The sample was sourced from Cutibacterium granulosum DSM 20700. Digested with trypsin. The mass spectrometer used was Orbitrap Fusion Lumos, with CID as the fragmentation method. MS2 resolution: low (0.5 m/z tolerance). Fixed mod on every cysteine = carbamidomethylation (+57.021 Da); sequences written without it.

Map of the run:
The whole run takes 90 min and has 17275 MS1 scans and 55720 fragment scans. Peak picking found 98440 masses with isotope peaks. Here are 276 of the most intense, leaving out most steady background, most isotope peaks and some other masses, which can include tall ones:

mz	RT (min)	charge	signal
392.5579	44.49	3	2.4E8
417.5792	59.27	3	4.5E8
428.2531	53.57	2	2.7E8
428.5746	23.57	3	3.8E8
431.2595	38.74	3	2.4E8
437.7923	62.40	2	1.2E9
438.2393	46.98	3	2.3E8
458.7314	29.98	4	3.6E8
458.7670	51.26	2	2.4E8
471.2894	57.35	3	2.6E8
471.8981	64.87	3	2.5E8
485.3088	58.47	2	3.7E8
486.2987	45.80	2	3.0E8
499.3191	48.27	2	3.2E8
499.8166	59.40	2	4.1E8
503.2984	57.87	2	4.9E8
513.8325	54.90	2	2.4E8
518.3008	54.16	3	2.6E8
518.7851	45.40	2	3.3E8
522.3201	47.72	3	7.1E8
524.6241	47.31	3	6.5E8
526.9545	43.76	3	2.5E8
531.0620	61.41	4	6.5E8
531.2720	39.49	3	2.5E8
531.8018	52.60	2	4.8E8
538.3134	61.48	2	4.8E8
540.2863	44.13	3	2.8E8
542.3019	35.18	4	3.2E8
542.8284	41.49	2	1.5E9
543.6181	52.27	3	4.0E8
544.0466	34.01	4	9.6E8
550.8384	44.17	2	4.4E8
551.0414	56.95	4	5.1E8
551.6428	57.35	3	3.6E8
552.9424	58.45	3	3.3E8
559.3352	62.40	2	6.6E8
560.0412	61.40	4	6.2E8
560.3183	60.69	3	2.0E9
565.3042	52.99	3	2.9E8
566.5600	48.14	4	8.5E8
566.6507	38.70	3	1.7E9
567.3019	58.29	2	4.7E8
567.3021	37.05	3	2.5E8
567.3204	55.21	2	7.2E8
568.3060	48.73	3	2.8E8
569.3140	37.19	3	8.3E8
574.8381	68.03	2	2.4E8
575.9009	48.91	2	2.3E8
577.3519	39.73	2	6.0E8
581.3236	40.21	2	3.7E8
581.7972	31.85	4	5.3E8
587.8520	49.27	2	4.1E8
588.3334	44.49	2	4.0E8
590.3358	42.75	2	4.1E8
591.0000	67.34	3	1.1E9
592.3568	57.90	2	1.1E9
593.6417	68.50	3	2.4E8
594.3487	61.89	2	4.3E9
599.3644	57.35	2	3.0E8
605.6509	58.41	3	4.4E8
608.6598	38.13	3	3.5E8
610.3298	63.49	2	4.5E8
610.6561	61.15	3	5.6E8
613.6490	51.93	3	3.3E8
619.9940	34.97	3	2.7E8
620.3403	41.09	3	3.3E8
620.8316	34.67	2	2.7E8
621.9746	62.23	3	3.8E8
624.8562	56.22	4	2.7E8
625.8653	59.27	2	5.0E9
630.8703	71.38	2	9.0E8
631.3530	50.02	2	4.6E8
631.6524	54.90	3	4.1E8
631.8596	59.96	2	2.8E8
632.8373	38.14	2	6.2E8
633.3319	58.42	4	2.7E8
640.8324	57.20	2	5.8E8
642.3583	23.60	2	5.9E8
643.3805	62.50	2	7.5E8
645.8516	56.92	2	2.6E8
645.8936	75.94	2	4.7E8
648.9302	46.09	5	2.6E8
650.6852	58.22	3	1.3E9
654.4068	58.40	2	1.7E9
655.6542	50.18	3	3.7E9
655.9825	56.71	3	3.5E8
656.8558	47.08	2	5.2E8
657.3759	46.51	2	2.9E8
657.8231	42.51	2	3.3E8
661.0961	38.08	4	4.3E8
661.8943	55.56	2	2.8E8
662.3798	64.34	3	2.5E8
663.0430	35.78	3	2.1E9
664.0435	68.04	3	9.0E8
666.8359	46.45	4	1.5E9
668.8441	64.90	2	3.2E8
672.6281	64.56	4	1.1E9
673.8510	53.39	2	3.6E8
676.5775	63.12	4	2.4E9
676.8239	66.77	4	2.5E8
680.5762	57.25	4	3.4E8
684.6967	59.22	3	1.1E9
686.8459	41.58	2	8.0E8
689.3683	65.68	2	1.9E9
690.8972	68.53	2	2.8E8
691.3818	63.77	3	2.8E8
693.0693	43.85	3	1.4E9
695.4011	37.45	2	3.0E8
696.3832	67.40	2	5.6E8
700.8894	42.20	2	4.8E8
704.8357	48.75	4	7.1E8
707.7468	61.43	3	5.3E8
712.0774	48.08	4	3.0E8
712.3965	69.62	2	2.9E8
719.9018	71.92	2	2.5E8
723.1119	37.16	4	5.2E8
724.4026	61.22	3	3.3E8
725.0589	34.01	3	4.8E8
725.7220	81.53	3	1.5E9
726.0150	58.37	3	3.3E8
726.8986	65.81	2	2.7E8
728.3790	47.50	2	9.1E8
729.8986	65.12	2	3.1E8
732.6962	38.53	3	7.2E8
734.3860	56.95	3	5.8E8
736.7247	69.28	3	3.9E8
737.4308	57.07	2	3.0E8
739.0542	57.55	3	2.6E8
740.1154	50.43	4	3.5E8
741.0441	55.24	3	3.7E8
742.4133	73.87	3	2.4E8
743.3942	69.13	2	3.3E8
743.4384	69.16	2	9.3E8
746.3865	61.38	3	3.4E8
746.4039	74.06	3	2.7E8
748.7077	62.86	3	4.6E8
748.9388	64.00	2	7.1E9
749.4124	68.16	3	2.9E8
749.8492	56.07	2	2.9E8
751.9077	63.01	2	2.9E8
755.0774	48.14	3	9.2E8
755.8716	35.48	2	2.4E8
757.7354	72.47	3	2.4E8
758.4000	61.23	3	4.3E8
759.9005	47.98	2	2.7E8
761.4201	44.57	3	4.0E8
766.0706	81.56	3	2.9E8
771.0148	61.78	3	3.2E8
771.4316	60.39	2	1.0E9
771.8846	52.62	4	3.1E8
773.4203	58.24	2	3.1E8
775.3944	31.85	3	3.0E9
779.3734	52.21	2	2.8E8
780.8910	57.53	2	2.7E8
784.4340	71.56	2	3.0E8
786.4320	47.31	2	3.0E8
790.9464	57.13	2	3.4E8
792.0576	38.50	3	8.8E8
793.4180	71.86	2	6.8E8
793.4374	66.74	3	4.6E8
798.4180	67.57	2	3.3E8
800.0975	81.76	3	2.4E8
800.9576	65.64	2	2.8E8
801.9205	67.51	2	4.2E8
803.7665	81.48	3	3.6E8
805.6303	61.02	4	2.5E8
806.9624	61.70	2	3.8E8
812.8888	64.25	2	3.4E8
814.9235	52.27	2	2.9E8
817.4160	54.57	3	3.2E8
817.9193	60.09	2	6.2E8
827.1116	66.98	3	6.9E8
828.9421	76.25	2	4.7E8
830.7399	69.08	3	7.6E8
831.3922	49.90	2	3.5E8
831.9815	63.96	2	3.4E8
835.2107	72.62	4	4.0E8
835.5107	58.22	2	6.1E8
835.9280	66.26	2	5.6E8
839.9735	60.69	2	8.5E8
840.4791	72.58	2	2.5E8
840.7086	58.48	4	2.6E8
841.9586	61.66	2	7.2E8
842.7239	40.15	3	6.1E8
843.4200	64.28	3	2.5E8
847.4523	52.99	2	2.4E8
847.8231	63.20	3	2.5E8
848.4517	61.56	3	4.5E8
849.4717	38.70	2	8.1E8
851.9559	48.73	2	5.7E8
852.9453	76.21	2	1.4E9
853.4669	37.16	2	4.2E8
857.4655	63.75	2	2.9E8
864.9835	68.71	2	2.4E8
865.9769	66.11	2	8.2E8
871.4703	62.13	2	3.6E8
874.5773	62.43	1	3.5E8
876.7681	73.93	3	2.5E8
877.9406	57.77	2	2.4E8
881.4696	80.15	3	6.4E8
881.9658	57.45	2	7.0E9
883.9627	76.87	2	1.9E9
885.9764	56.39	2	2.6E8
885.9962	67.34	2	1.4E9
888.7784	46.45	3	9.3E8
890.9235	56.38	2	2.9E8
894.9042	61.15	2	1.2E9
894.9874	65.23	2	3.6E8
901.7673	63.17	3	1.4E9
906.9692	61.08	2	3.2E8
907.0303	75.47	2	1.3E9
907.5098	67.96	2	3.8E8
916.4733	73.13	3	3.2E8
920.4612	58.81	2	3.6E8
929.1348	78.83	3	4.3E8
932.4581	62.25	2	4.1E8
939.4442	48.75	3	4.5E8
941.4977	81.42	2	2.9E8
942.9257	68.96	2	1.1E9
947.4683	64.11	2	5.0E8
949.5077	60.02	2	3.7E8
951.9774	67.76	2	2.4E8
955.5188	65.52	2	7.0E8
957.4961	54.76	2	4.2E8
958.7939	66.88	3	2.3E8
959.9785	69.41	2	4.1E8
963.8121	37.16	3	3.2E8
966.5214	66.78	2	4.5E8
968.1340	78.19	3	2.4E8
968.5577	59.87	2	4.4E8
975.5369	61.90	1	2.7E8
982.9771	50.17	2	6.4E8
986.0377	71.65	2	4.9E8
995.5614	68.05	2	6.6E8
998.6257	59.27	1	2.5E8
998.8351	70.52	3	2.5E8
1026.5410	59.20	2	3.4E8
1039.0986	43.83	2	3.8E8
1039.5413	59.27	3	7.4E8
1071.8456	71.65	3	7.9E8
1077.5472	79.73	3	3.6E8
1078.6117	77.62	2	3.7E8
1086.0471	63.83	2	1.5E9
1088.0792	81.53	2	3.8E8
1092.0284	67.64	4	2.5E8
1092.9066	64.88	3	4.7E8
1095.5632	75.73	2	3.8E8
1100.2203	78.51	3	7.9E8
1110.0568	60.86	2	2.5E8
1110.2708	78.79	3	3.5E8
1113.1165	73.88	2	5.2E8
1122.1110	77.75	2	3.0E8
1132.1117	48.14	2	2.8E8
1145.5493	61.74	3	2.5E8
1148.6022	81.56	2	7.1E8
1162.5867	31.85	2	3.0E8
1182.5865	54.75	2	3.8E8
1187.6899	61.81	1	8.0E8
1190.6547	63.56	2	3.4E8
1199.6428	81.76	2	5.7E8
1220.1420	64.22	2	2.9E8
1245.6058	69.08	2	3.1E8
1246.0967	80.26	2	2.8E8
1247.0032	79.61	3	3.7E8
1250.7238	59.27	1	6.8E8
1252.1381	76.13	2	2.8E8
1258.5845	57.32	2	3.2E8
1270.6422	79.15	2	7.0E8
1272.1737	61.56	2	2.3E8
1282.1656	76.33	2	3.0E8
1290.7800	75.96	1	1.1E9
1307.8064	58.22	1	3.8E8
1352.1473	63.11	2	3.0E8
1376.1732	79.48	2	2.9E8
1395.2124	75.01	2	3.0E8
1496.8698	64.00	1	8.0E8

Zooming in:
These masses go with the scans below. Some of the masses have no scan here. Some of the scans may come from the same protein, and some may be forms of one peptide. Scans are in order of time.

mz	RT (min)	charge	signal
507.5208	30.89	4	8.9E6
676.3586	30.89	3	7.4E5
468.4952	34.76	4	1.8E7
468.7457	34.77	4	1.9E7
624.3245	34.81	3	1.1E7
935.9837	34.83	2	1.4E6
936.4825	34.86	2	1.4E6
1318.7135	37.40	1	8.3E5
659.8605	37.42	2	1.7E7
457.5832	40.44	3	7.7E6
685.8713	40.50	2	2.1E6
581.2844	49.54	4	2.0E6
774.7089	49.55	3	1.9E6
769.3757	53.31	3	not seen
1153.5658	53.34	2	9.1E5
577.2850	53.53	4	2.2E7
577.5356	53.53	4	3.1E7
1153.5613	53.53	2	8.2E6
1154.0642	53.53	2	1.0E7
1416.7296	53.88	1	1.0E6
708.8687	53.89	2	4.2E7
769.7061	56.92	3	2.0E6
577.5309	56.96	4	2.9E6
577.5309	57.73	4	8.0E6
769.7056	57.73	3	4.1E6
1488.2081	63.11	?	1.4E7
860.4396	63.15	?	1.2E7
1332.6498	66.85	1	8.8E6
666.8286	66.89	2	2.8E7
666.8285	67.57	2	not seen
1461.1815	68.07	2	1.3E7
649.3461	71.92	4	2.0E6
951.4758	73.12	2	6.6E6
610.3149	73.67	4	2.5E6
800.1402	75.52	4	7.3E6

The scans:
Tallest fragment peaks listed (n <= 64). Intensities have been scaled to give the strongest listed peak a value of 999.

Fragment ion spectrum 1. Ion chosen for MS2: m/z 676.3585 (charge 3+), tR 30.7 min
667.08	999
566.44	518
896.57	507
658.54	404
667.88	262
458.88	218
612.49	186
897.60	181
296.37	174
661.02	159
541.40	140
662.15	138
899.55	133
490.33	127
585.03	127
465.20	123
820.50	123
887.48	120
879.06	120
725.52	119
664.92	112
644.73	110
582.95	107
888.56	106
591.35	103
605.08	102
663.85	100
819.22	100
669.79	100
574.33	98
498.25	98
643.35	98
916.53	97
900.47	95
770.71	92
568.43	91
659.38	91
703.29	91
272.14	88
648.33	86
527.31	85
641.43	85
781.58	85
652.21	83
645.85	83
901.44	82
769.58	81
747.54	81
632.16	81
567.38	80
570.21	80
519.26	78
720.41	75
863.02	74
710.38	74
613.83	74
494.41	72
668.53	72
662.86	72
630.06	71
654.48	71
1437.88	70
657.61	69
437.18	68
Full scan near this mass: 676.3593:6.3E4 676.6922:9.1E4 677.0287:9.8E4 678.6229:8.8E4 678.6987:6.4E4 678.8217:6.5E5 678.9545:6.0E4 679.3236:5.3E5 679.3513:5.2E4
Ion assignments: y2 (272.14), y4 (591.35), y4++ (296.37), y5 (720.41), y6 (819.22), y7 (916.53), y7++ (458.88), y9++ (566.44), b4 (498.25), b6 (710.38), b7 (781.58), b8 (896.57), b11++ (605.08), b12++ (654.48), y4-NH3 (574.33), y5-NH3 (703.29), y7-NH3 (899.55), b9-H2O++ (490.33), b8 iso1 (897.60), y7-NH3 iso1 (900.47)
Best candidate: RFGHLVADTNPVEYRPR
Est. probability: 99%
Source protein: Alpha-ketoglutarate decarboxylase (kgd, A0A9X5LU15)

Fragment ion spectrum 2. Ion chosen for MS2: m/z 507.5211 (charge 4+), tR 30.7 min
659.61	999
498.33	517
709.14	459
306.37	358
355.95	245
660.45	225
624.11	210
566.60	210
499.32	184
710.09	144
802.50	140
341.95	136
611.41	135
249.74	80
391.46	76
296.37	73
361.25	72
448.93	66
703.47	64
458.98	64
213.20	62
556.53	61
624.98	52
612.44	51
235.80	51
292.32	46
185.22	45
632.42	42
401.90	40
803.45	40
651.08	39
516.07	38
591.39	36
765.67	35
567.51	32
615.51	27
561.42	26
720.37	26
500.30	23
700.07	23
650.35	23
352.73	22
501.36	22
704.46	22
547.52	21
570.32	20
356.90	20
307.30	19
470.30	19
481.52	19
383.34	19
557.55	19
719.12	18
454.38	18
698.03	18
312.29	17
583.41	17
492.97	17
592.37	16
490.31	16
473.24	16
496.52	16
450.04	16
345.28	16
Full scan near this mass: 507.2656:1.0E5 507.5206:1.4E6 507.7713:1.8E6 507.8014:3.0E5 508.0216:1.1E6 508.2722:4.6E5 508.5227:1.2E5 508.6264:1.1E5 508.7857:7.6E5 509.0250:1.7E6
The same neutral mass as scan 1, in a different charge state and at about the same time. Shared peaks include that scan's b4, y4, y5 and y9++.
Ion assignments: y4 (591.39), y5 (720.37), y8++ (516.07), y9++ (566.60), y10++ (624.11), y11++ (659.61), y12++ (709.14), y13++ (765.67), b3 (361.25), b4 (498.33), b4++ (249.74), b5 (611.41), b5++ (306.37), b6++ (355.95), b8++ (448.93), y6-NH3 (802.50), y4 iso1 (592.37), b5 iso1 (612.44), y6-NH3 iso1 (803.45)
Best candidate: RFGHLVADTNPVEYRPR
Est. probability: 99%
Source protein: Alpha-ketoglutarate decarboxylase (kgd, A0A9X5LU15)

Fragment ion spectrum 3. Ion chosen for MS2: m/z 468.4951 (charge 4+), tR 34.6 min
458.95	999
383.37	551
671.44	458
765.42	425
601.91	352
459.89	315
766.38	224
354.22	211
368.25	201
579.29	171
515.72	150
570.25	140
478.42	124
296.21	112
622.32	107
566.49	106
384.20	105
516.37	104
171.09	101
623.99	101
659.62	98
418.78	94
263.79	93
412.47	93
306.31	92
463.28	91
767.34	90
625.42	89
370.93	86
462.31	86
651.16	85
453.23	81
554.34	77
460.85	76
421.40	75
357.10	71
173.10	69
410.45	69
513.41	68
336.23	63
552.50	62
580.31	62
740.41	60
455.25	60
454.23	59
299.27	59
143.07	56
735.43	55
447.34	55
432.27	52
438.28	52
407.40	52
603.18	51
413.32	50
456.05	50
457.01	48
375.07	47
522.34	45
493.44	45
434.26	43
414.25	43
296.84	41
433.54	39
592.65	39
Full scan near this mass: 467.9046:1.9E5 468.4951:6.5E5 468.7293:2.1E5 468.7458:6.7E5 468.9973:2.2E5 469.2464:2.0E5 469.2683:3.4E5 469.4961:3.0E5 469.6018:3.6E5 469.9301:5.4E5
Compared with scan 1, this peptide measures about 156.10 Da lighter. The peaks in common include that scan's y4++ and y7++. Moved by the same mass: that scan's b6 to 554.34 (b5 here), b7 to 625.42 (b6 here), b8 to 740.41 (b7 here).
Ion assignments: y4++ (296.21), y7++ (458.95), y8++ (515.72), y10++ (623.99), y11++ (659.62), y13++ (765.42), b4 (455.25), b5 (554.34), b6 (625.42), b7 (740.41), b7++ (370.93), b8++ (421.40), b9++ (478.42), b8-H2O++ (412.47), y9++ or b15+++ (566.49)
Best candidate: FGHLVADTNPVEYRPR
Est. probability: 99%
Source protein: Alpha-ketoglutarate decarboxylase (kgd, A0A9X5LU15)

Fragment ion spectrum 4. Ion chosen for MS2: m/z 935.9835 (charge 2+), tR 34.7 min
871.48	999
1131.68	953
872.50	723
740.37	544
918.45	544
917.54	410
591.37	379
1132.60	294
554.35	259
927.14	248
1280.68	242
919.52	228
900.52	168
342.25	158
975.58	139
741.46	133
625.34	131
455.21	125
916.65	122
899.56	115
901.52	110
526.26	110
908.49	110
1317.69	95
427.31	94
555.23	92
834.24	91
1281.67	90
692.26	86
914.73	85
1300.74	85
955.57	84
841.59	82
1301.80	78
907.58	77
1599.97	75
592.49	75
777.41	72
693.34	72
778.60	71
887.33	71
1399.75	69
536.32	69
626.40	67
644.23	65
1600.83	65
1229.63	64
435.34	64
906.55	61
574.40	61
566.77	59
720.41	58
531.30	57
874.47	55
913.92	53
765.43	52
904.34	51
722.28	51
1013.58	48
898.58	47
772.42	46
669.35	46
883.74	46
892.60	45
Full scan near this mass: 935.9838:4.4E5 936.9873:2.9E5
Same neutral mass as scan 3, in a different charge state and at about the same time. Shared peaks include that scan's b4, b5, b6, b7 and y13++.
Ion assignments: y4 (591.37), y5 (720.41), y7 (916.65), y9 (1131.68), y11 (1317.69), y13++ (765.43), y14++ (834.24), b3 (342.25), b4 (455.21), b5 (554.35), b6 (625.34), b7 (740.37), b8 (841.59), b9 (955.57), b12 (1280.68), b14 (1599.97), y4-NH3 (574.40), y7-H2O (898.58), y7-NH3 (899.56), y8-NH3 (1013.58), y10-NH3 (1229.63), y11-NH3 (1300.74), y12-NH3 (1399.75), b5-H2O (536.32), a4 (427.31), a5 (526.26), precursor-H2O++ (927.14), b5 iso1 (555.23), y4 iso1 (592.49), b6 iso1 (626.40), b7 iso1 (741.46), y9 iso1 (1132.60), b12 iso1 (1281.67), y11-NH3 iso1 (1301.80), b14 iso1 (1600.83)
Best candidate: FGHLVADTNPVEYRPR
Est. probability: 99%
Source protein: Alpha-ketoglutarate decarboxylase (kgd, A0A9X5LU15)

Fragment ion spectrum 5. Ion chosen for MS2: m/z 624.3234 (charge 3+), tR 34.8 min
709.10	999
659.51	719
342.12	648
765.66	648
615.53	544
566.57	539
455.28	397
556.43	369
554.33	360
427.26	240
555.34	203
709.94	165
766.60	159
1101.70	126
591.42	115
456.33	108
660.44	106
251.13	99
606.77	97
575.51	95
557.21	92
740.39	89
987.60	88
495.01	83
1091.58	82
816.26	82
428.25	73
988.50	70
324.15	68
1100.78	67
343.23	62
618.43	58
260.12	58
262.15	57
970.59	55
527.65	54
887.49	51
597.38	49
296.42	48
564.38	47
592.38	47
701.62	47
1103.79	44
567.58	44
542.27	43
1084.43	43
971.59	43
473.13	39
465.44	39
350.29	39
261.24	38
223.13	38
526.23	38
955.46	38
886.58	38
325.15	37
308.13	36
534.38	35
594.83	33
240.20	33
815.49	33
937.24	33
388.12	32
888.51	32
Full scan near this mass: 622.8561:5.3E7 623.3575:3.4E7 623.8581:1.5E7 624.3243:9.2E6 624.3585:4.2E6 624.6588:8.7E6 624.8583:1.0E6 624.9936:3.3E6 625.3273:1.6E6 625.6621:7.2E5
The same neutral mass as scan 3, at another charge and at about the same time. Recurring here: scan 3's b4, b5, b7, y11++ and y13++.
Ion assignments: y4 (591.42), y11++ (659.51), y12++ (709.10), y13++ (765.66), y14+++ (556.43), y15+++ (575.51), b3 (342.12), b4 (455.28), b5 (554.33), b7 (740.39), b9 (955.46), b3-H2O (324.15), a4 (427.26), a6 (597.38), y9++ or b15+++ (566.57), b4 iso1 (456.33), y4 iso1 (592.38)
Best candidate: FGHLVADTNPVEYRPR
Est. probability: 90%
Source protein: Alpha-ketoglutarate decarboxylase (kgd, A0A9X5LU15)

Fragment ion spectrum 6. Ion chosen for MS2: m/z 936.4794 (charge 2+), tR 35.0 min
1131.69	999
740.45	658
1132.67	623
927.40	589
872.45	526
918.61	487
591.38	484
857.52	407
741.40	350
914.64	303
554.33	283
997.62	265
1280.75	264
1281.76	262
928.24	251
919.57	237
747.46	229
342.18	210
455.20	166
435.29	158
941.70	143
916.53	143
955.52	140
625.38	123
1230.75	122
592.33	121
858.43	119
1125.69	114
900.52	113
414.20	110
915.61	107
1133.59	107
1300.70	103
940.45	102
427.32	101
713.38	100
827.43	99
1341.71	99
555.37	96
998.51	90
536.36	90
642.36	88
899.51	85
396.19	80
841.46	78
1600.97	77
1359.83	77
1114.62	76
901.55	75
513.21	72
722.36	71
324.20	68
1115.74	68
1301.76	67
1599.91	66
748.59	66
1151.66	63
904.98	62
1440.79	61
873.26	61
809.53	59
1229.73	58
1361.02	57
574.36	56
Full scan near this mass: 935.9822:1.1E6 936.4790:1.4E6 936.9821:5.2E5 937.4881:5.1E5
Against scan 4, the neutral mass is about 0.99 Da heavier. Recurring here: scan 4's b3, b4, b5, b6, b7, b8, b9 and b12.
Ion assignments: y4 (592.33), b3 (342.18), b4 (455.20), b5 (554.33), b6 (625.38), b7 (740.45), b8 (841.46), b9 (955.52), b11 (1151.66), b12 (1280.75), b14 (1600.97), y4-H2O (574.36), y7-H2O (899.51), y7-NH3 (900.52), y9-H2O (1114.62), y10-H2O (1229.73), y11-H2O (1300.70), b3-H2O (324.20), b5-H2O (536.36), b7-H2O (722.36), a4 (427.32), precursor-H2O++ (927.40), b5 iso1 (555.37), b7 iso1 (741.40), y7-NH3 iso1 (901.55), y9-H2O iso1 (1115.74), b12 iso1 (1281.76), y11-H2O iso1 (1301.76)
Best candidate: FGHLVADTNPVEYR(+0.98)PR
Est. probability: 75%
Runners-up: FGHLVADTNPVEYRPR picked at isotope +1 20%
Source protein: Alpha-ketoglutarate decarboxylase (kgd, A0A9X5LU15)

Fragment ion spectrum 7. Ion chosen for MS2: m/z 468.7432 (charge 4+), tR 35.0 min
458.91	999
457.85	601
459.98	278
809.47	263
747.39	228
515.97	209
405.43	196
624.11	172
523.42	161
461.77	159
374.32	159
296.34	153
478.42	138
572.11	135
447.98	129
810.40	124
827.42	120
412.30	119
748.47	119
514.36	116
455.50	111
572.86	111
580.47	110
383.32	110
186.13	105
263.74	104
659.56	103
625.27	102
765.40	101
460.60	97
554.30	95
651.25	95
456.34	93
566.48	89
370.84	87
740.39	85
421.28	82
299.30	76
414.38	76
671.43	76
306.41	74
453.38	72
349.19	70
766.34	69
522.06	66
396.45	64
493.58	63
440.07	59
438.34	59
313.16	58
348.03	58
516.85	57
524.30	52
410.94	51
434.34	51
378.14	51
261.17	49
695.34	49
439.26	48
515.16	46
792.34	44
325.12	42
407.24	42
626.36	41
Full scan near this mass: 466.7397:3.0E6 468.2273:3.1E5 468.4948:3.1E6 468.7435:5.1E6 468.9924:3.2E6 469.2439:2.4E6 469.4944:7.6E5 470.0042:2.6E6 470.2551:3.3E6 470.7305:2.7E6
Ion assignments: y4++ (296.34), y7++ (458.91), y8++ (515.97), y10++ (624.11), y11++ (659.56), y13++ (765.40), b5 (554.30), b7 (740.39), b7++ (370.84), b8++ (421.28), b9++ (478.42), b8-H2O++ (412.30), y9++ or b15+++ (566.48)
Best candidate: FGHLVADTNPVEYRPR picked at isotope +1
Est. probability: 65%
Runners-up: FGHLVADTN(+0.98)PVEYRPR 20%
Either deamidation, or the instrument picked a heavier isotope.
Source protein: Alpha-ketoglutarate decarboxylase (kgd, A0A9X5LU15)

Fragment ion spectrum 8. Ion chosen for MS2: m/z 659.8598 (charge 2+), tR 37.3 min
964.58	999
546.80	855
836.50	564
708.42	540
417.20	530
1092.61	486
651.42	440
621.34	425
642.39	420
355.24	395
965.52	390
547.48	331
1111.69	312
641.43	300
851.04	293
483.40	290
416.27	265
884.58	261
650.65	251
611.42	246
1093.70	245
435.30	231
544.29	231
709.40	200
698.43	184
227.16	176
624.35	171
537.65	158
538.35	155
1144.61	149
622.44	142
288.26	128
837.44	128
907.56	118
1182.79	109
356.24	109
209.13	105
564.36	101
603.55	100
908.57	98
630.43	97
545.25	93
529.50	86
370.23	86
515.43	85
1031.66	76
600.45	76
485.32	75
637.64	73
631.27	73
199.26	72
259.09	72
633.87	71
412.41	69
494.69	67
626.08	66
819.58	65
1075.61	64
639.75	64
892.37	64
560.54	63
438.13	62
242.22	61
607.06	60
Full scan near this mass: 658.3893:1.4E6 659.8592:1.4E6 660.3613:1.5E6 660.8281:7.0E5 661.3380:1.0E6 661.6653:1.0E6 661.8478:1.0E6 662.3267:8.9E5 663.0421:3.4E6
Ion assignments: y2 (288.26), y3 (435.30), y4 (564.36), y5 (621.34), y6 (708.42), y7 (836.50), y8 (907.56), y9 (964.58), y10 (1092.61), y10++ (546.80), y11++ (603.55), b2 (227.16), b3 (355.24), b4 (412.41), b5 (483.40), b6 (611.42), b7 (698.43), b9 (884.58), b10 (1031.66), b11 (1144.61), y7-NH3 (819.58), y10-NH3 (1075.61), b2-H2O (209.13), a2 (199.26), b3 iso1 (356.24), y5 iso1 (622.44), y6 iso1 (709.40), y7 iso1 (837.44), y9 iso1 (965.52), y10 iso1 (1093.70)
Best candidate: IIQGAQSGEFLR
Est. probability: 99%
Source protein: Alpha-ketoglutarate decarboxylase (kgd, A0A9X5LU15)

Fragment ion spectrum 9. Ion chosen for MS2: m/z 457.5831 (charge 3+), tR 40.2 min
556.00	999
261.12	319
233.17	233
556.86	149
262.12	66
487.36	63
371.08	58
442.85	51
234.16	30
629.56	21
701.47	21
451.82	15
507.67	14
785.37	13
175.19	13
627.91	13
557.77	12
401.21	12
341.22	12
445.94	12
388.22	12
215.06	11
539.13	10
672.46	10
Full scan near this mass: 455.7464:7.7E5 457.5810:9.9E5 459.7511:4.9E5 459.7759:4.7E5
Ion assignments: y10++ (556.00), y10+++ (371.08), y11++ (629.56), b2 (261.12), a2 (233.17)
Best candidate: IFPVNNFAGVHR
Est. probability: 99%
Source protein: Alpha-ketoglutarate decarboxylase (kgd, A0A9X5LU15)

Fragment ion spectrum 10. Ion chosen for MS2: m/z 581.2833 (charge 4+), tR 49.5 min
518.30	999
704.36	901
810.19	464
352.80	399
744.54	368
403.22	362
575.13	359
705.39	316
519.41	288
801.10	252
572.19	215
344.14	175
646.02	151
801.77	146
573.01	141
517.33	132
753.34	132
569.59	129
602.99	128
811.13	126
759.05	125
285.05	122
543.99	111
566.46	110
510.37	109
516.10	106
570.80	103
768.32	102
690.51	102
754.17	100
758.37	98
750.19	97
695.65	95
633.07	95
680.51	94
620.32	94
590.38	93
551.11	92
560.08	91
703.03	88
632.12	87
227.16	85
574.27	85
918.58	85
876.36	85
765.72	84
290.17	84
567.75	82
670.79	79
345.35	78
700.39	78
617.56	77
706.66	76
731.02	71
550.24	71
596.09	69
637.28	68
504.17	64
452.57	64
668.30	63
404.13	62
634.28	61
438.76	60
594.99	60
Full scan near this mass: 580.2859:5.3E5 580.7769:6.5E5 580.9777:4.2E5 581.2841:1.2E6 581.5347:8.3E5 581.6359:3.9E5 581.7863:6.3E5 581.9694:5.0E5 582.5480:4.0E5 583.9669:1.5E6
Ion assignments: y2 (290.17), y3 (403.22), y4 (518.30), y5 (704.36), y5++ (352.80), y7 (918.58), y15+++ (596.09), b2 (285.05), b12++ (703.03), b13++ (753.34), b14++ (810.19), b11-H2O++ (637.28), b13-H2O++ (744.54), b14-H2O++ (801.10), y4 iso1 (519.41), y5 iso1 (705.39)
Best candidate: FHHDVM(+15.99)LNSHGLTLWDLDR
Est. probability: 99%
Source protein: Alpha-ketoglutarate decarboxylase (kgd, A0A9X5LU15)

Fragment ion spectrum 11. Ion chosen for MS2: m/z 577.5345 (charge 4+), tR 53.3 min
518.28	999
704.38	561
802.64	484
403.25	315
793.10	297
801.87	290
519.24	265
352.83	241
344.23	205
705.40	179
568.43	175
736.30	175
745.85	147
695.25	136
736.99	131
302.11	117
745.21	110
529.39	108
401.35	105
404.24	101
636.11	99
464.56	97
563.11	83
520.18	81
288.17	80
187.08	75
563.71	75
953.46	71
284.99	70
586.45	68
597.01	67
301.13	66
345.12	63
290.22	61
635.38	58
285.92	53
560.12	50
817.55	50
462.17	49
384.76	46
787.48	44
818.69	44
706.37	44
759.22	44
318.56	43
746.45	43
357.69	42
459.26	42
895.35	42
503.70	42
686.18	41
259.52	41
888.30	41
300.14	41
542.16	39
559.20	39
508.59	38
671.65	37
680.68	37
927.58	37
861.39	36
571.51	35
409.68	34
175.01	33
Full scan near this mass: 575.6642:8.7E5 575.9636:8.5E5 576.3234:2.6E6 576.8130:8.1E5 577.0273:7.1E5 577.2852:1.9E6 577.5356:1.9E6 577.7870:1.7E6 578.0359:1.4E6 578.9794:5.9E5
Ion assignments: y1 (175.01), y2 (290.22), y3 (403.25), y4 (518.28), y5 (704.38), y5++ (352.83), y6 (817.55), b5 (636.11), b12++ (695.25), b13++ (745.85), b14++ (801.87), b13-H2O++ (736.30), b14-H2O++ (793.10), y5 iso1 (705.40)
Best candidate: FHHDVMLNSHGLTLWDLDR picked at isotope +1
Est. probability: 65%
Runners-up: FHHDVMLN(+0.98)SHGLTLWDLDR 35%
Either deamidation, or the instrument picked a heavier isotope.
Source protein: Alpha-ketoglutarate decarboxylase (kgd, A0A9X5LU15)

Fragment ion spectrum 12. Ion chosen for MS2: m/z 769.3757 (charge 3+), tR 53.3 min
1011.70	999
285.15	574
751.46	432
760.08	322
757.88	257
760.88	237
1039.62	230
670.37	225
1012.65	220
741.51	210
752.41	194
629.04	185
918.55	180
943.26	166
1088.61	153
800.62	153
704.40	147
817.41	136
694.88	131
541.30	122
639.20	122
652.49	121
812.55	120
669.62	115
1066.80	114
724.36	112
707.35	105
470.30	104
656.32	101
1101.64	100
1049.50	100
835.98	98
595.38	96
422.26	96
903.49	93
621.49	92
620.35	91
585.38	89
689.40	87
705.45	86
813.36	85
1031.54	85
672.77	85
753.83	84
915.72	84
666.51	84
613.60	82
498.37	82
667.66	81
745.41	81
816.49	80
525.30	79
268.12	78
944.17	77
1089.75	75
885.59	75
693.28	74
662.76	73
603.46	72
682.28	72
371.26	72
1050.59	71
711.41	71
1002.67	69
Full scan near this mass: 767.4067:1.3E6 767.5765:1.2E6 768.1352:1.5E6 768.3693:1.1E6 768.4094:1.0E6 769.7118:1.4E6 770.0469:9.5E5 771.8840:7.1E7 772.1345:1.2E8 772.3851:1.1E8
Relative to scan 10, the neutral mass is about 16.00 Da lighter. Shared peaks include that scan's b2, y5 and y7. Moved by the same mass, divided by the ion's charge: that scan's b12++ to 694.88, b13++ to 745.41.
Ion assignments: y5 (704.40), y6 (817.41), y7 (918.55), y8 (1031.54), y9 (1088.61), y10++ (613.60), y14++ (835.98), y15++ (885.59), y16++ (943.26), y17++ (1011.70), b2 (285.15), b3 (422.26), b9++ (541.30), b12++ (694.88), b13++ (745.41), b18++ (1066.80), b18+++ (711.41), y17-H2O++ (1002.67), b2-NH3 (268.12), y5 iso1 (705.45), y9 iso1 (1089.75)
Best candidate: FHHDVMLNSHGLTLWDLDR
Est. probability: 99%
Source protein: Alpha-ketoglutarate decarboxylase (kgd, A0A9X5LU15)

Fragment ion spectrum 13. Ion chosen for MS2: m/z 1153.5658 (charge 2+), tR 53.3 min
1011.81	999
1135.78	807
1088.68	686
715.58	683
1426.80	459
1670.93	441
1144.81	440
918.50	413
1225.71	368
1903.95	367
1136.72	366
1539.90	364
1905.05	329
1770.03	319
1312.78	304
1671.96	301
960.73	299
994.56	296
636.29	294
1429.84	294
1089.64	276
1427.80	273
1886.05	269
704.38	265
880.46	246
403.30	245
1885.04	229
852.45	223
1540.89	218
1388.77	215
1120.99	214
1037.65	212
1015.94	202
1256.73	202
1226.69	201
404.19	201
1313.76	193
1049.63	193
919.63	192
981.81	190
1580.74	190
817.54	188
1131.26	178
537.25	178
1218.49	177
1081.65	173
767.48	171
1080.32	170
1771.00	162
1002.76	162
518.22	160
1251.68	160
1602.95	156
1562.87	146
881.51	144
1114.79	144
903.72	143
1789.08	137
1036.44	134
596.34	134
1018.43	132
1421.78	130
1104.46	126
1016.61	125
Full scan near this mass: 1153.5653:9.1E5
Same neutral mass as scan 12, at another charge and at about the same time. The peaks in common include that scan's y5, y6, y7, y9 and y17++.
Ion assignments: y3 (403.30), y4 (518.22), y5 (704.38), y6 (817.54), y7 (918.50), y9 (1088.68), y10 (1225.71), y11 (1312.78), y12 (1426.80), y13 (1539.90), y14 (1670.93), y15 (1770.03), y16 (1885.04), y17++ (1011.81), y18++ (1080.32), b4 (537.25), b5 (636.29), b6 (767.48), b7 (880.46), b8 (994.56), b9 (1081.65), b10 (1218.49), b12 (1388.77), b14 (1602.95), b15 (1789.08), b16 (1903.95), y17-H2O++ (1002.76), a7 (852.45), precursor-H2O++ (1144.81), b7 iso1 (881.51), y7 iso1 (919.63), y9 iso1 (1089.64), y10 iso1 (1226.69), y11 iso1 (1313.76), y12 iso1 (1427.80), y13 iso1 (1540.89), y14 iso1 (1671.96), y15 iso1 (1771.00), y16 iso1 (1886.05), b16 iso1 (1905.05)
Best candidate: FHHDVMLNSHGLTLWDLDR
Est. probability: 99%
Source protein: Alpha-ketoglutarate decarboxylase (kgd, A0A9X5LU15)

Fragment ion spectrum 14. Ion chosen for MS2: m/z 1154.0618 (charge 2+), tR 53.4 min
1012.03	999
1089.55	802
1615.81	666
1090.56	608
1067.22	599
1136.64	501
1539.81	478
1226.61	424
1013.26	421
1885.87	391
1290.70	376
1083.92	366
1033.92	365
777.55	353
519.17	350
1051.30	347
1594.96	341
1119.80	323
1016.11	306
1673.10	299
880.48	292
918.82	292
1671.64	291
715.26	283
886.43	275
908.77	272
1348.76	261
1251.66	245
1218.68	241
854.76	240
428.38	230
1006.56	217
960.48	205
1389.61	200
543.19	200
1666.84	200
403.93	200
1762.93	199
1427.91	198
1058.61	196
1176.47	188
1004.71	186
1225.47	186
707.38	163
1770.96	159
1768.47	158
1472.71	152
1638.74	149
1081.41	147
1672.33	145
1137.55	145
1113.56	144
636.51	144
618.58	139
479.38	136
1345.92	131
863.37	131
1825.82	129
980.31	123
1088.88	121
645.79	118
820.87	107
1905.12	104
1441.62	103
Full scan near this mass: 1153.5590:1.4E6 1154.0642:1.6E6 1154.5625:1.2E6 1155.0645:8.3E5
Ion assignments: no ion series assigned
Best candidate: unassigned

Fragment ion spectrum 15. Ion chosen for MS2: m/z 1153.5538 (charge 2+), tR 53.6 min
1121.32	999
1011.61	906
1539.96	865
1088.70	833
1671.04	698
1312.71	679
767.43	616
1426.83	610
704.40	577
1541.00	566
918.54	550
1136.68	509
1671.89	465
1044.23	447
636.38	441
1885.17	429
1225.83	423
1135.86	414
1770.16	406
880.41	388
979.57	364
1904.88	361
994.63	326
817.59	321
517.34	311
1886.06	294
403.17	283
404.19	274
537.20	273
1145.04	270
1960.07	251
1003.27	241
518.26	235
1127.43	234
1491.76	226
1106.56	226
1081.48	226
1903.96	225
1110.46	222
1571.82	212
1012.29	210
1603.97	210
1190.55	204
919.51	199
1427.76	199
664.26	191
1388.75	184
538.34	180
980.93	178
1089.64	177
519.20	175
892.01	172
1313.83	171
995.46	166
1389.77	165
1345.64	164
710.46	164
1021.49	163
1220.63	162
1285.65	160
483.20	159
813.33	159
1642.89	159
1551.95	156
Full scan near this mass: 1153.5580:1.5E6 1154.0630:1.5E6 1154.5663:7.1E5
Same neutral mass as scan 12, in a different charge state and at about the same time. The peaks in common include scan 12's y5, y6, y7, y9 and y17++.
Ion assignments: y3 (403.17), y5 (704.40), y6 (817.59), y7 (918.54), y9 (1088.70), y10 (1225.83), y11 (1312.71), y12 (1426.83), y13 (1539.96), y14 (1671.04), y15 (1770.16), y16 (1885.17), y17++ (1011.61), b4 (537.20), b5 (636.38), b6 (767.43), b7 (880.41), b8 (994.63), b9 (1081.48), b12 (1388.75), b16 (1903.96), y7 iso1 (919.51), b8 iso1 (995.46), y9 iso1 (1089.64), y11 iso1 (1313.83), b12 iso1 (1389.77), y12 iso1 (1427.76), y13 iso1 (1541.00), y14 iso1 (1671.89)
Best candidate: FHHDVMLNSHGLTLWDLDR
Est. probability: 90%
Source protein: Alpha-ketoglutarate decarboxylase (kgd, A0A9X5LU15)

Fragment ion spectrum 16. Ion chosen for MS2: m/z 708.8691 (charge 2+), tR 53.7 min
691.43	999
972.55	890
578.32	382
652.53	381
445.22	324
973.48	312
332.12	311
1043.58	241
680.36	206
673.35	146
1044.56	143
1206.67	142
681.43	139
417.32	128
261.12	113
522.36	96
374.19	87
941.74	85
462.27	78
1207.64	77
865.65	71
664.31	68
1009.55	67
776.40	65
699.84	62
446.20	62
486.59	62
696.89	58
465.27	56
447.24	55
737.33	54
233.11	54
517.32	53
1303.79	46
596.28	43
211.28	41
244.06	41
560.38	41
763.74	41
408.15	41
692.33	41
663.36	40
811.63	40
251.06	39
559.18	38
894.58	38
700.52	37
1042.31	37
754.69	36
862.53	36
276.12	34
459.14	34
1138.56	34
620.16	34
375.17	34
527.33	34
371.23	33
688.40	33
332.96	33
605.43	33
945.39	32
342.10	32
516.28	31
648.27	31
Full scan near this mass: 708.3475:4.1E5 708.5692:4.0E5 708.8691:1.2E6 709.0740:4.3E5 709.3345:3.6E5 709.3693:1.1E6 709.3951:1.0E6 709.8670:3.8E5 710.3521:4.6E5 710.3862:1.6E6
Ion assignments: y4 (462.27), y5 (648.27), y6 (776.40), y8 (972.55), y9 (1043.58), y9++ (522.36), y10 (1206.67), y11 (1303.79), y11++ (652.53), b2 (211.28), b3 (374.19), b4 (445.22), b9-NH3 (1009.55), a4 (417.32), b4 iso1 (446.20), y8 iso1 (973.48), y9 iso1 (1044.56), y10 iso1 (1207.64)
Best candidate: IPYAPVQWATDR
Est. probability: 99%
Source protein: Alpha-ketoglutarate decarboxylase (kgd, A0A9X5LU15)

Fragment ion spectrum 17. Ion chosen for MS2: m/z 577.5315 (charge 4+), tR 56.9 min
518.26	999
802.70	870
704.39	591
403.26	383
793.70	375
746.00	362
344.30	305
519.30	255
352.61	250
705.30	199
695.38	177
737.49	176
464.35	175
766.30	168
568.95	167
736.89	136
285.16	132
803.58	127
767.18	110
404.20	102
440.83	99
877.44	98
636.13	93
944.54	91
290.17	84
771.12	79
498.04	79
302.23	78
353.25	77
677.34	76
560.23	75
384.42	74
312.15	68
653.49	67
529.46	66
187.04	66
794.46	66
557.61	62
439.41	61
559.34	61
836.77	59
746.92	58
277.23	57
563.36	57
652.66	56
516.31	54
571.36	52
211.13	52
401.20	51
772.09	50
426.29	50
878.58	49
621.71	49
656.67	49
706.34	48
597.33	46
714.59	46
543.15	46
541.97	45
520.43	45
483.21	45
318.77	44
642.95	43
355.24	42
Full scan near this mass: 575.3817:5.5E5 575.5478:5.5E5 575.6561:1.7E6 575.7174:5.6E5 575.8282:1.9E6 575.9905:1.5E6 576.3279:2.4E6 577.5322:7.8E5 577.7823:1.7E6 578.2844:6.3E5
Compared with scan 13, the neutral mass is about 0.98 Da heavier. Recurring here: scan 13's y3, y4 and y5.
Ion assignments: y2 (290.17), y3 (403.26), y4 (518.26), y5 (704.39), y5++ (352.61), y8++ (516.31), y13++ (771.12), b2 (285.16), b7++ (440.83), b12++ (695.38), b13++ (746.00), b14++ (802.70), b13-H2O++ (736.89), y4 iso1 (519.30), y5 iso1 (705.30)
Best candidate: FHHDVMLN(+0.98)SHGLTLWDLDR
Est. probability: 95%
Source protein: Alpha-ketoglutarate decarboxylase (kgd, A0A9X5LU15)

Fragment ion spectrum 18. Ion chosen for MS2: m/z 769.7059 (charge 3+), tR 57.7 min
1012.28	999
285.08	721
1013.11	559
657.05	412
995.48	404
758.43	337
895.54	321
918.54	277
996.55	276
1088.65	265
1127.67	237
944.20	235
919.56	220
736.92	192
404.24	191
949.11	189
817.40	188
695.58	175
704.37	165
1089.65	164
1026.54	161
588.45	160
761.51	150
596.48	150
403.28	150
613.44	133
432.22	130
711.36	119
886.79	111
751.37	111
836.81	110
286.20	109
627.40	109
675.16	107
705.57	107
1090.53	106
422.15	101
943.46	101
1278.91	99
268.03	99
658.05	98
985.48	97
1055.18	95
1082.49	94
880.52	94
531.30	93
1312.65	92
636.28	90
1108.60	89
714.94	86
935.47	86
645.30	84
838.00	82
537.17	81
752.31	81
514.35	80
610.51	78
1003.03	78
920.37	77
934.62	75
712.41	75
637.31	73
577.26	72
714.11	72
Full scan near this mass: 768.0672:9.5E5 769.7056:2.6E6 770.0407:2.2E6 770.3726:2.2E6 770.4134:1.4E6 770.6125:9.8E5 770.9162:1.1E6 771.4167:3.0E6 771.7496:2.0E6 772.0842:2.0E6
The same neutral mass as scan 17, in a different charge state. Recurring here: that scan's b2, b12++, y3 and y5.
Ion assignments: y3 (403.28), y5 (704.37), y6 (817.40), y7 (918.54), y9 (1088.65), y10++ (613.44), y11 (1312.65), y11++ (657.05), y16++ (943.46), y17++ (1012.28), b2 (285.08), b3 (422.15), b4 (537.17), b5 (636.28), b7 (880.52), b8 (995.48), b9 (1082.49), b10++ (610.51), b12++ (695.58), b15++ (895.54), y16-H2O++ (934.62), y17-H2O++ (1003.03), b3-H2O (404.24), b13-H2O++ (736.92), b8 iso1 (996.55), y9 iso1 (1089.65)
Best candidate: FHHDVMLN(+0.98)SHGLTLWDLDR
Est. probability: 98%
Source protein: Alpha-ketoglutarate decarboxylase (kgd, A0A9X5LU15)

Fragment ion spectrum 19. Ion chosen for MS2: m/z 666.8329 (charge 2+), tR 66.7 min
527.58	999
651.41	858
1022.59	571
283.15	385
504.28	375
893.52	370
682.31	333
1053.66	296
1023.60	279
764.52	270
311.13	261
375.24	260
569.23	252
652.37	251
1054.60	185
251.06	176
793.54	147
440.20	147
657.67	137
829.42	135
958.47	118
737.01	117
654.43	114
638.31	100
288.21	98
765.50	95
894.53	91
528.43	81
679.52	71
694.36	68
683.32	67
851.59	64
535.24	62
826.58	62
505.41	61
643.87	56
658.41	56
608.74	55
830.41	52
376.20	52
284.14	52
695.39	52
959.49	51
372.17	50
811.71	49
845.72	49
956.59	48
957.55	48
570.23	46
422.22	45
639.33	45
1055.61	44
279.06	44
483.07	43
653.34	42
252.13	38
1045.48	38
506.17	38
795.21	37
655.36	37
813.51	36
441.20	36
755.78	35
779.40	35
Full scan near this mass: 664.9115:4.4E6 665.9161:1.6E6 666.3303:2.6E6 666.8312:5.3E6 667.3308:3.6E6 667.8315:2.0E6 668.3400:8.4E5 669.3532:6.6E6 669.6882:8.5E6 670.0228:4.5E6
Ion assignments: y2 (288.21), y3 (375.24), y4 (504.28), y5 (651.41), y6 (764.52), y7 (893.52), y8 (1022.59), b2 (311.13), b3 (440.20), b4 (569.23), b5 (682.31), b6 (829.42), b7 (958.47), b8 (1045.48), b3-H2O (422.22), a2 (283.15), precursor-H2O++ (657.67), y3 iso1 (376.20), b3 iso1 (441.20), y4 iso1 (505.41), b4 iso1 (570.23), y5 iso1 (652.37), b5 iso1 (683.32), y6 iso1 (765.50), b6 iso1 (830.41), y7 iso1 (894.53), b7 iso1 (959.49), y8 iso1 (1023.60)
Best candidate: FYEEIFESLR
Est. probability: 90%
Source protein: Alpha-ketoglutarate decarboxylase (kgd, A0A9X5LU15)

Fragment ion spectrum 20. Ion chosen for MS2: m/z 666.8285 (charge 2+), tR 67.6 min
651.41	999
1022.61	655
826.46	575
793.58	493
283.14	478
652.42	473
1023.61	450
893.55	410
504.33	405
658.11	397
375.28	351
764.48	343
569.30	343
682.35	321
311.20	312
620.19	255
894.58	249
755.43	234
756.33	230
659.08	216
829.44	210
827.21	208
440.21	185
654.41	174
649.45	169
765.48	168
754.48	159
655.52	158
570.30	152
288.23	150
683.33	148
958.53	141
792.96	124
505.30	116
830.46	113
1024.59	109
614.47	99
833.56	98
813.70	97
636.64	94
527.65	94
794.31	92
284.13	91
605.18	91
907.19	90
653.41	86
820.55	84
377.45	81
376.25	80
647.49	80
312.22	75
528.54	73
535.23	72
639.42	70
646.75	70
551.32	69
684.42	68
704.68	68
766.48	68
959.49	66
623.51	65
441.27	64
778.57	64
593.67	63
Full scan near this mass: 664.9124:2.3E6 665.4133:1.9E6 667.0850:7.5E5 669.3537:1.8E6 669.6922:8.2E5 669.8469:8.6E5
Same precursor as scan 19. The peaks in common include scan 19's b7, y2, y3, y4, y5, y6, y7 and y8.
Ion assignments: y2 (288.23), y3 (375.28), y4 (504.33), y5 (651.41), y6 (764.48), y7 (893.55), y8 (1022.61), b2 (311.20), b3 (440.21), b4 (569.30), b5 (682.35), b6 (829.44), b7 (958.53), b4-H2O (551.32), a2 (283.14), a5 (654.41), precursor-H2O++ (658.11), y3 iso1 (376.25), b3 iso1 (441.27), y4 iso1 (505.30), b4 iso1 (570.30), y5 iso1 (652.42), b5 iso1 (683.33), y6 iso1 (765.48), b6 iso1 (830.46), y7 iso1 (894.58), b7 iso1 (959.49), y8 iso1 (1023.61)
Best candidate: FYEEIFESLR
Est. probability: 99%
Source protein: Alpha-ketoglutarate decarboxylase (kgd, A0A9X5LU15)

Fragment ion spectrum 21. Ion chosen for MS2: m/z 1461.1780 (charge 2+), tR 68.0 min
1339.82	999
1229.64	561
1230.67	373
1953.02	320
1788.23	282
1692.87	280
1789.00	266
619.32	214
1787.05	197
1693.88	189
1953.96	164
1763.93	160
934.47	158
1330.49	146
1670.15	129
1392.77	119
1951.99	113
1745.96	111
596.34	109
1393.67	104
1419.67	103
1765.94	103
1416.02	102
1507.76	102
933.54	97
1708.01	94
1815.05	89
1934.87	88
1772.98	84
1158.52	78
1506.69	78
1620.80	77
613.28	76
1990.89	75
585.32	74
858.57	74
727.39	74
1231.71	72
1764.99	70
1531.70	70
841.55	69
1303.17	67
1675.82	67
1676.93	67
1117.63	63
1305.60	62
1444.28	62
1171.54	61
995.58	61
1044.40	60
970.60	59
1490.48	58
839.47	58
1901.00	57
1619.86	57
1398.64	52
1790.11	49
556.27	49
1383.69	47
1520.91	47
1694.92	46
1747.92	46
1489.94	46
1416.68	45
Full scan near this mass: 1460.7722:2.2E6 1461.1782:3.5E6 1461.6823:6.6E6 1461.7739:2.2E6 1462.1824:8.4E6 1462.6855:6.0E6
Ion assignments: y6 (619.32), y8 (933.54), y11 (1229.64), y12 (1392.77), y13 (1506.69), y14 (1619.86), y16 (1763.93), y18 (1951.99), b9 (970.60), b11 (1158.52), b16 (1692.87), y16-H2O (1745.96), y18-NH3 (1934.87), b7-NH3 (727.39), b8-H2O (839.47), b16-NH3 (1675.82), b17-NH3 (1772.98), a6 (556.27), y11 iso1 (1230.67), y12 iso1 (1393.67), b16-NH3 iso1 (1676.93), b16 iso1 (1693.88), y16 iso1 (1764.99)
Best candidate: LMPGQGCILGMGSINYPAQWQGGSDQR
Est. probability: 90%
Source protein: Alpha-ketoglutarate decarboxylase (kgd, A0A9X5LU15)

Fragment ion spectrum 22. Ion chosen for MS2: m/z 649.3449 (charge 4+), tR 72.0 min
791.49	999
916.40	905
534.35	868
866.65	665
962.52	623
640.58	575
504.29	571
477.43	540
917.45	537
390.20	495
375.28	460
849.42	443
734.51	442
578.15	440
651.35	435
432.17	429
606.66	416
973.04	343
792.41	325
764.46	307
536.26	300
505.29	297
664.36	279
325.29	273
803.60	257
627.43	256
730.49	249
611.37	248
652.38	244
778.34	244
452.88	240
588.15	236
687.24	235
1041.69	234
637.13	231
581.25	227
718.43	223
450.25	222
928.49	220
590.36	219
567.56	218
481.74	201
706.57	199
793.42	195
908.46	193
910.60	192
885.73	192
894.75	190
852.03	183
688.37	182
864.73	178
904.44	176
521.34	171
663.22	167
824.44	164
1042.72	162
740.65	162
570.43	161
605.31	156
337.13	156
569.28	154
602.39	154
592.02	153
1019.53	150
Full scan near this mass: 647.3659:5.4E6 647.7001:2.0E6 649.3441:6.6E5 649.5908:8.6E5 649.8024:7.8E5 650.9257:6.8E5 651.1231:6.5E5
Against scan 19, the neutral mass is about 1261.70 Da heavier. The peaks in common include that scan's y3, y4, y5 and y6.
Ion assignments: y3 (375.28), y4 (504.29), y5 (651.35), y6 (764.46), y14++ (866.65), y14+++ (578.15), b4 (536.26), b5++ (325.29), b7++ (432.17), y5 iso1 (652.38)
Best candidate: RIHELLTGADRFYEEIFESLR
Est. probability: 90%
Source protein: Alpha-ketoglutarate decarboxylase (kgd, A0A9X5LU15)

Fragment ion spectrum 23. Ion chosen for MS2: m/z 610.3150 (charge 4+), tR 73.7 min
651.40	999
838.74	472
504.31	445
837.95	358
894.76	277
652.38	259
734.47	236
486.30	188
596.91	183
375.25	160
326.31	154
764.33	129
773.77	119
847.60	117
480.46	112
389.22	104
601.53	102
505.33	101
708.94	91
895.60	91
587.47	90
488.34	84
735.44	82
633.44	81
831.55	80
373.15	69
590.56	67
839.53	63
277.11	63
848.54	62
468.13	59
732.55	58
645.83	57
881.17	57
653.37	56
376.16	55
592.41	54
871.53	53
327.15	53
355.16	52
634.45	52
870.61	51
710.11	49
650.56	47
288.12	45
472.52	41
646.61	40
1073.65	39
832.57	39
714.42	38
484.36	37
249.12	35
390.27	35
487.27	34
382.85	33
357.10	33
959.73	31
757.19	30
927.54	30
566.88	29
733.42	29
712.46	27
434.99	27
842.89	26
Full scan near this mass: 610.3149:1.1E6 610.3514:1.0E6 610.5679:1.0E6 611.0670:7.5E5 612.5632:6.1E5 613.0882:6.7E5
Compared with scan 22, this peptide measures about 156.12 Da lighter. Shared peaks include that scan's y3, y4 and y5.
Ion assignments: y2 (288.12), y3 (375.25), y4 (504.31), y5 (651.40), y5++ (326.31), b12++ (708.94), b13++ (773.77), b15++ (894.76), b15+++ (596.91), y4-H2O (486.30), y5-H2O (633.44), y13++ or b14++ (837.95), y3 iso1 (376.16), y4 iso1 (505.33), y5 iso1 (652.38)
Best candidate: IHELLTGADRFYEEIFESLR
Est. probability: 90%
Source protein: Alpha-ketoglutarate decarboxylase (kgd, A0A9X5LU15)

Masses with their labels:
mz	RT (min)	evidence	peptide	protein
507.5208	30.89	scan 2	RFGHLVADTNPVEYRPR	kgd
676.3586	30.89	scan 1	RFGHLVADTNPVEYRPR	kgd
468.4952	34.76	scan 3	FGHLVADTNPVEYRPR	kgd
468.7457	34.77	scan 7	FGHLVADTNPVEYRPR picked at isotope +1 (uncertain)	kgd
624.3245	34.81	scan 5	FGHLVADTNPVEYRPR	kgd
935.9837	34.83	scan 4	FGHLVADTNPVEYRPR	kgd
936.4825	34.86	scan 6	FGHLVADTNPVEYR(+0.98)PR (modification uncertain)	kgd
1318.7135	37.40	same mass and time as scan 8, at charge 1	IIQGAQSGEFLR	kgd
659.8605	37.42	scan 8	IIQGAQSGEFLR	kgd
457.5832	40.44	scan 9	IFPVNNFAGVHR	kgd
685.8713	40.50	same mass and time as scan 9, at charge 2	IFPVNNFAGVHR	kgd
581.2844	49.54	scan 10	FHHDVM(+15.99)LNSHGLTLWDLDR	kgd
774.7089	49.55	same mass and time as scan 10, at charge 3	FHHDVM(+15.99)LNSHGLTLWDLDR	kgd
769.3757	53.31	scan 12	FHHDVMLNSHGLTLWDLDR	kgd
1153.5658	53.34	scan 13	FHHDVMLNSHGLTLWDLDR	kgd
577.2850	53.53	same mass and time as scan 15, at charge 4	FHHDVMLNSHGLTLWDLDR	kgd
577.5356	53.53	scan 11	FHHDVMLNSHGLTLWDLDR picked at isotope +1 (uncertain)	kgd
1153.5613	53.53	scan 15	FHHDVMLNSHGLTLWDLDR	kgd
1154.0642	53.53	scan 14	not assigned	-
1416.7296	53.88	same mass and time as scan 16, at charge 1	IPYAPVQWATDR	kgd
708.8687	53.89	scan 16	IPYAPVQWATDR	kgd
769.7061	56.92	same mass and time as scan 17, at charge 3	FHHDVMLN(+0.98)SHGLTLWDLDR	kgd
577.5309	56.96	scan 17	FHHDVMLN(+0.98)SHGLTLWDLDR	kgd
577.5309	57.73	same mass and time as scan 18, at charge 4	FHHDVMLN(+0.98)SHGLTLWDLDR	kgd
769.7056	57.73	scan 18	FHHDVMLN(+0.98)SHGLTLWDLDR	kgd
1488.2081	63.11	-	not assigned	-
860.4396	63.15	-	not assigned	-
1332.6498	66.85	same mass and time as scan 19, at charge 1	FYEEIFESLR	kgd
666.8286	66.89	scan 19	FYEEIFESLR	kgd
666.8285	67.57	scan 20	FYEEIFESLR	kgd
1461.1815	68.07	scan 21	LMPGQGCILGMGSINYPAQWQGGSDQR	kgd
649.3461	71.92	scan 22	RIHELLTGADRFYEEIFESLR	kgd
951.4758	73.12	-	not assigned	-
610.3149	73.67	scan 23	IHELLTGADRFYEEIFESLR	kgd
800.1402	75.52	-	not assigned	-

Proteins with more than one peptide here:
- Scans 1, 2, 3, 4, 5, 6, 7, 8, 9, 10, 11, 12, 13, 15, 16, 17, 18, 19, 20, 21, 22 and 23: 10 peptides of Alpha-ketoglutarate decarboxylase (kgd, A0A9X5LU15). These scans cover residues 307-333, 353-397 and 420-467 of its 1259 residues.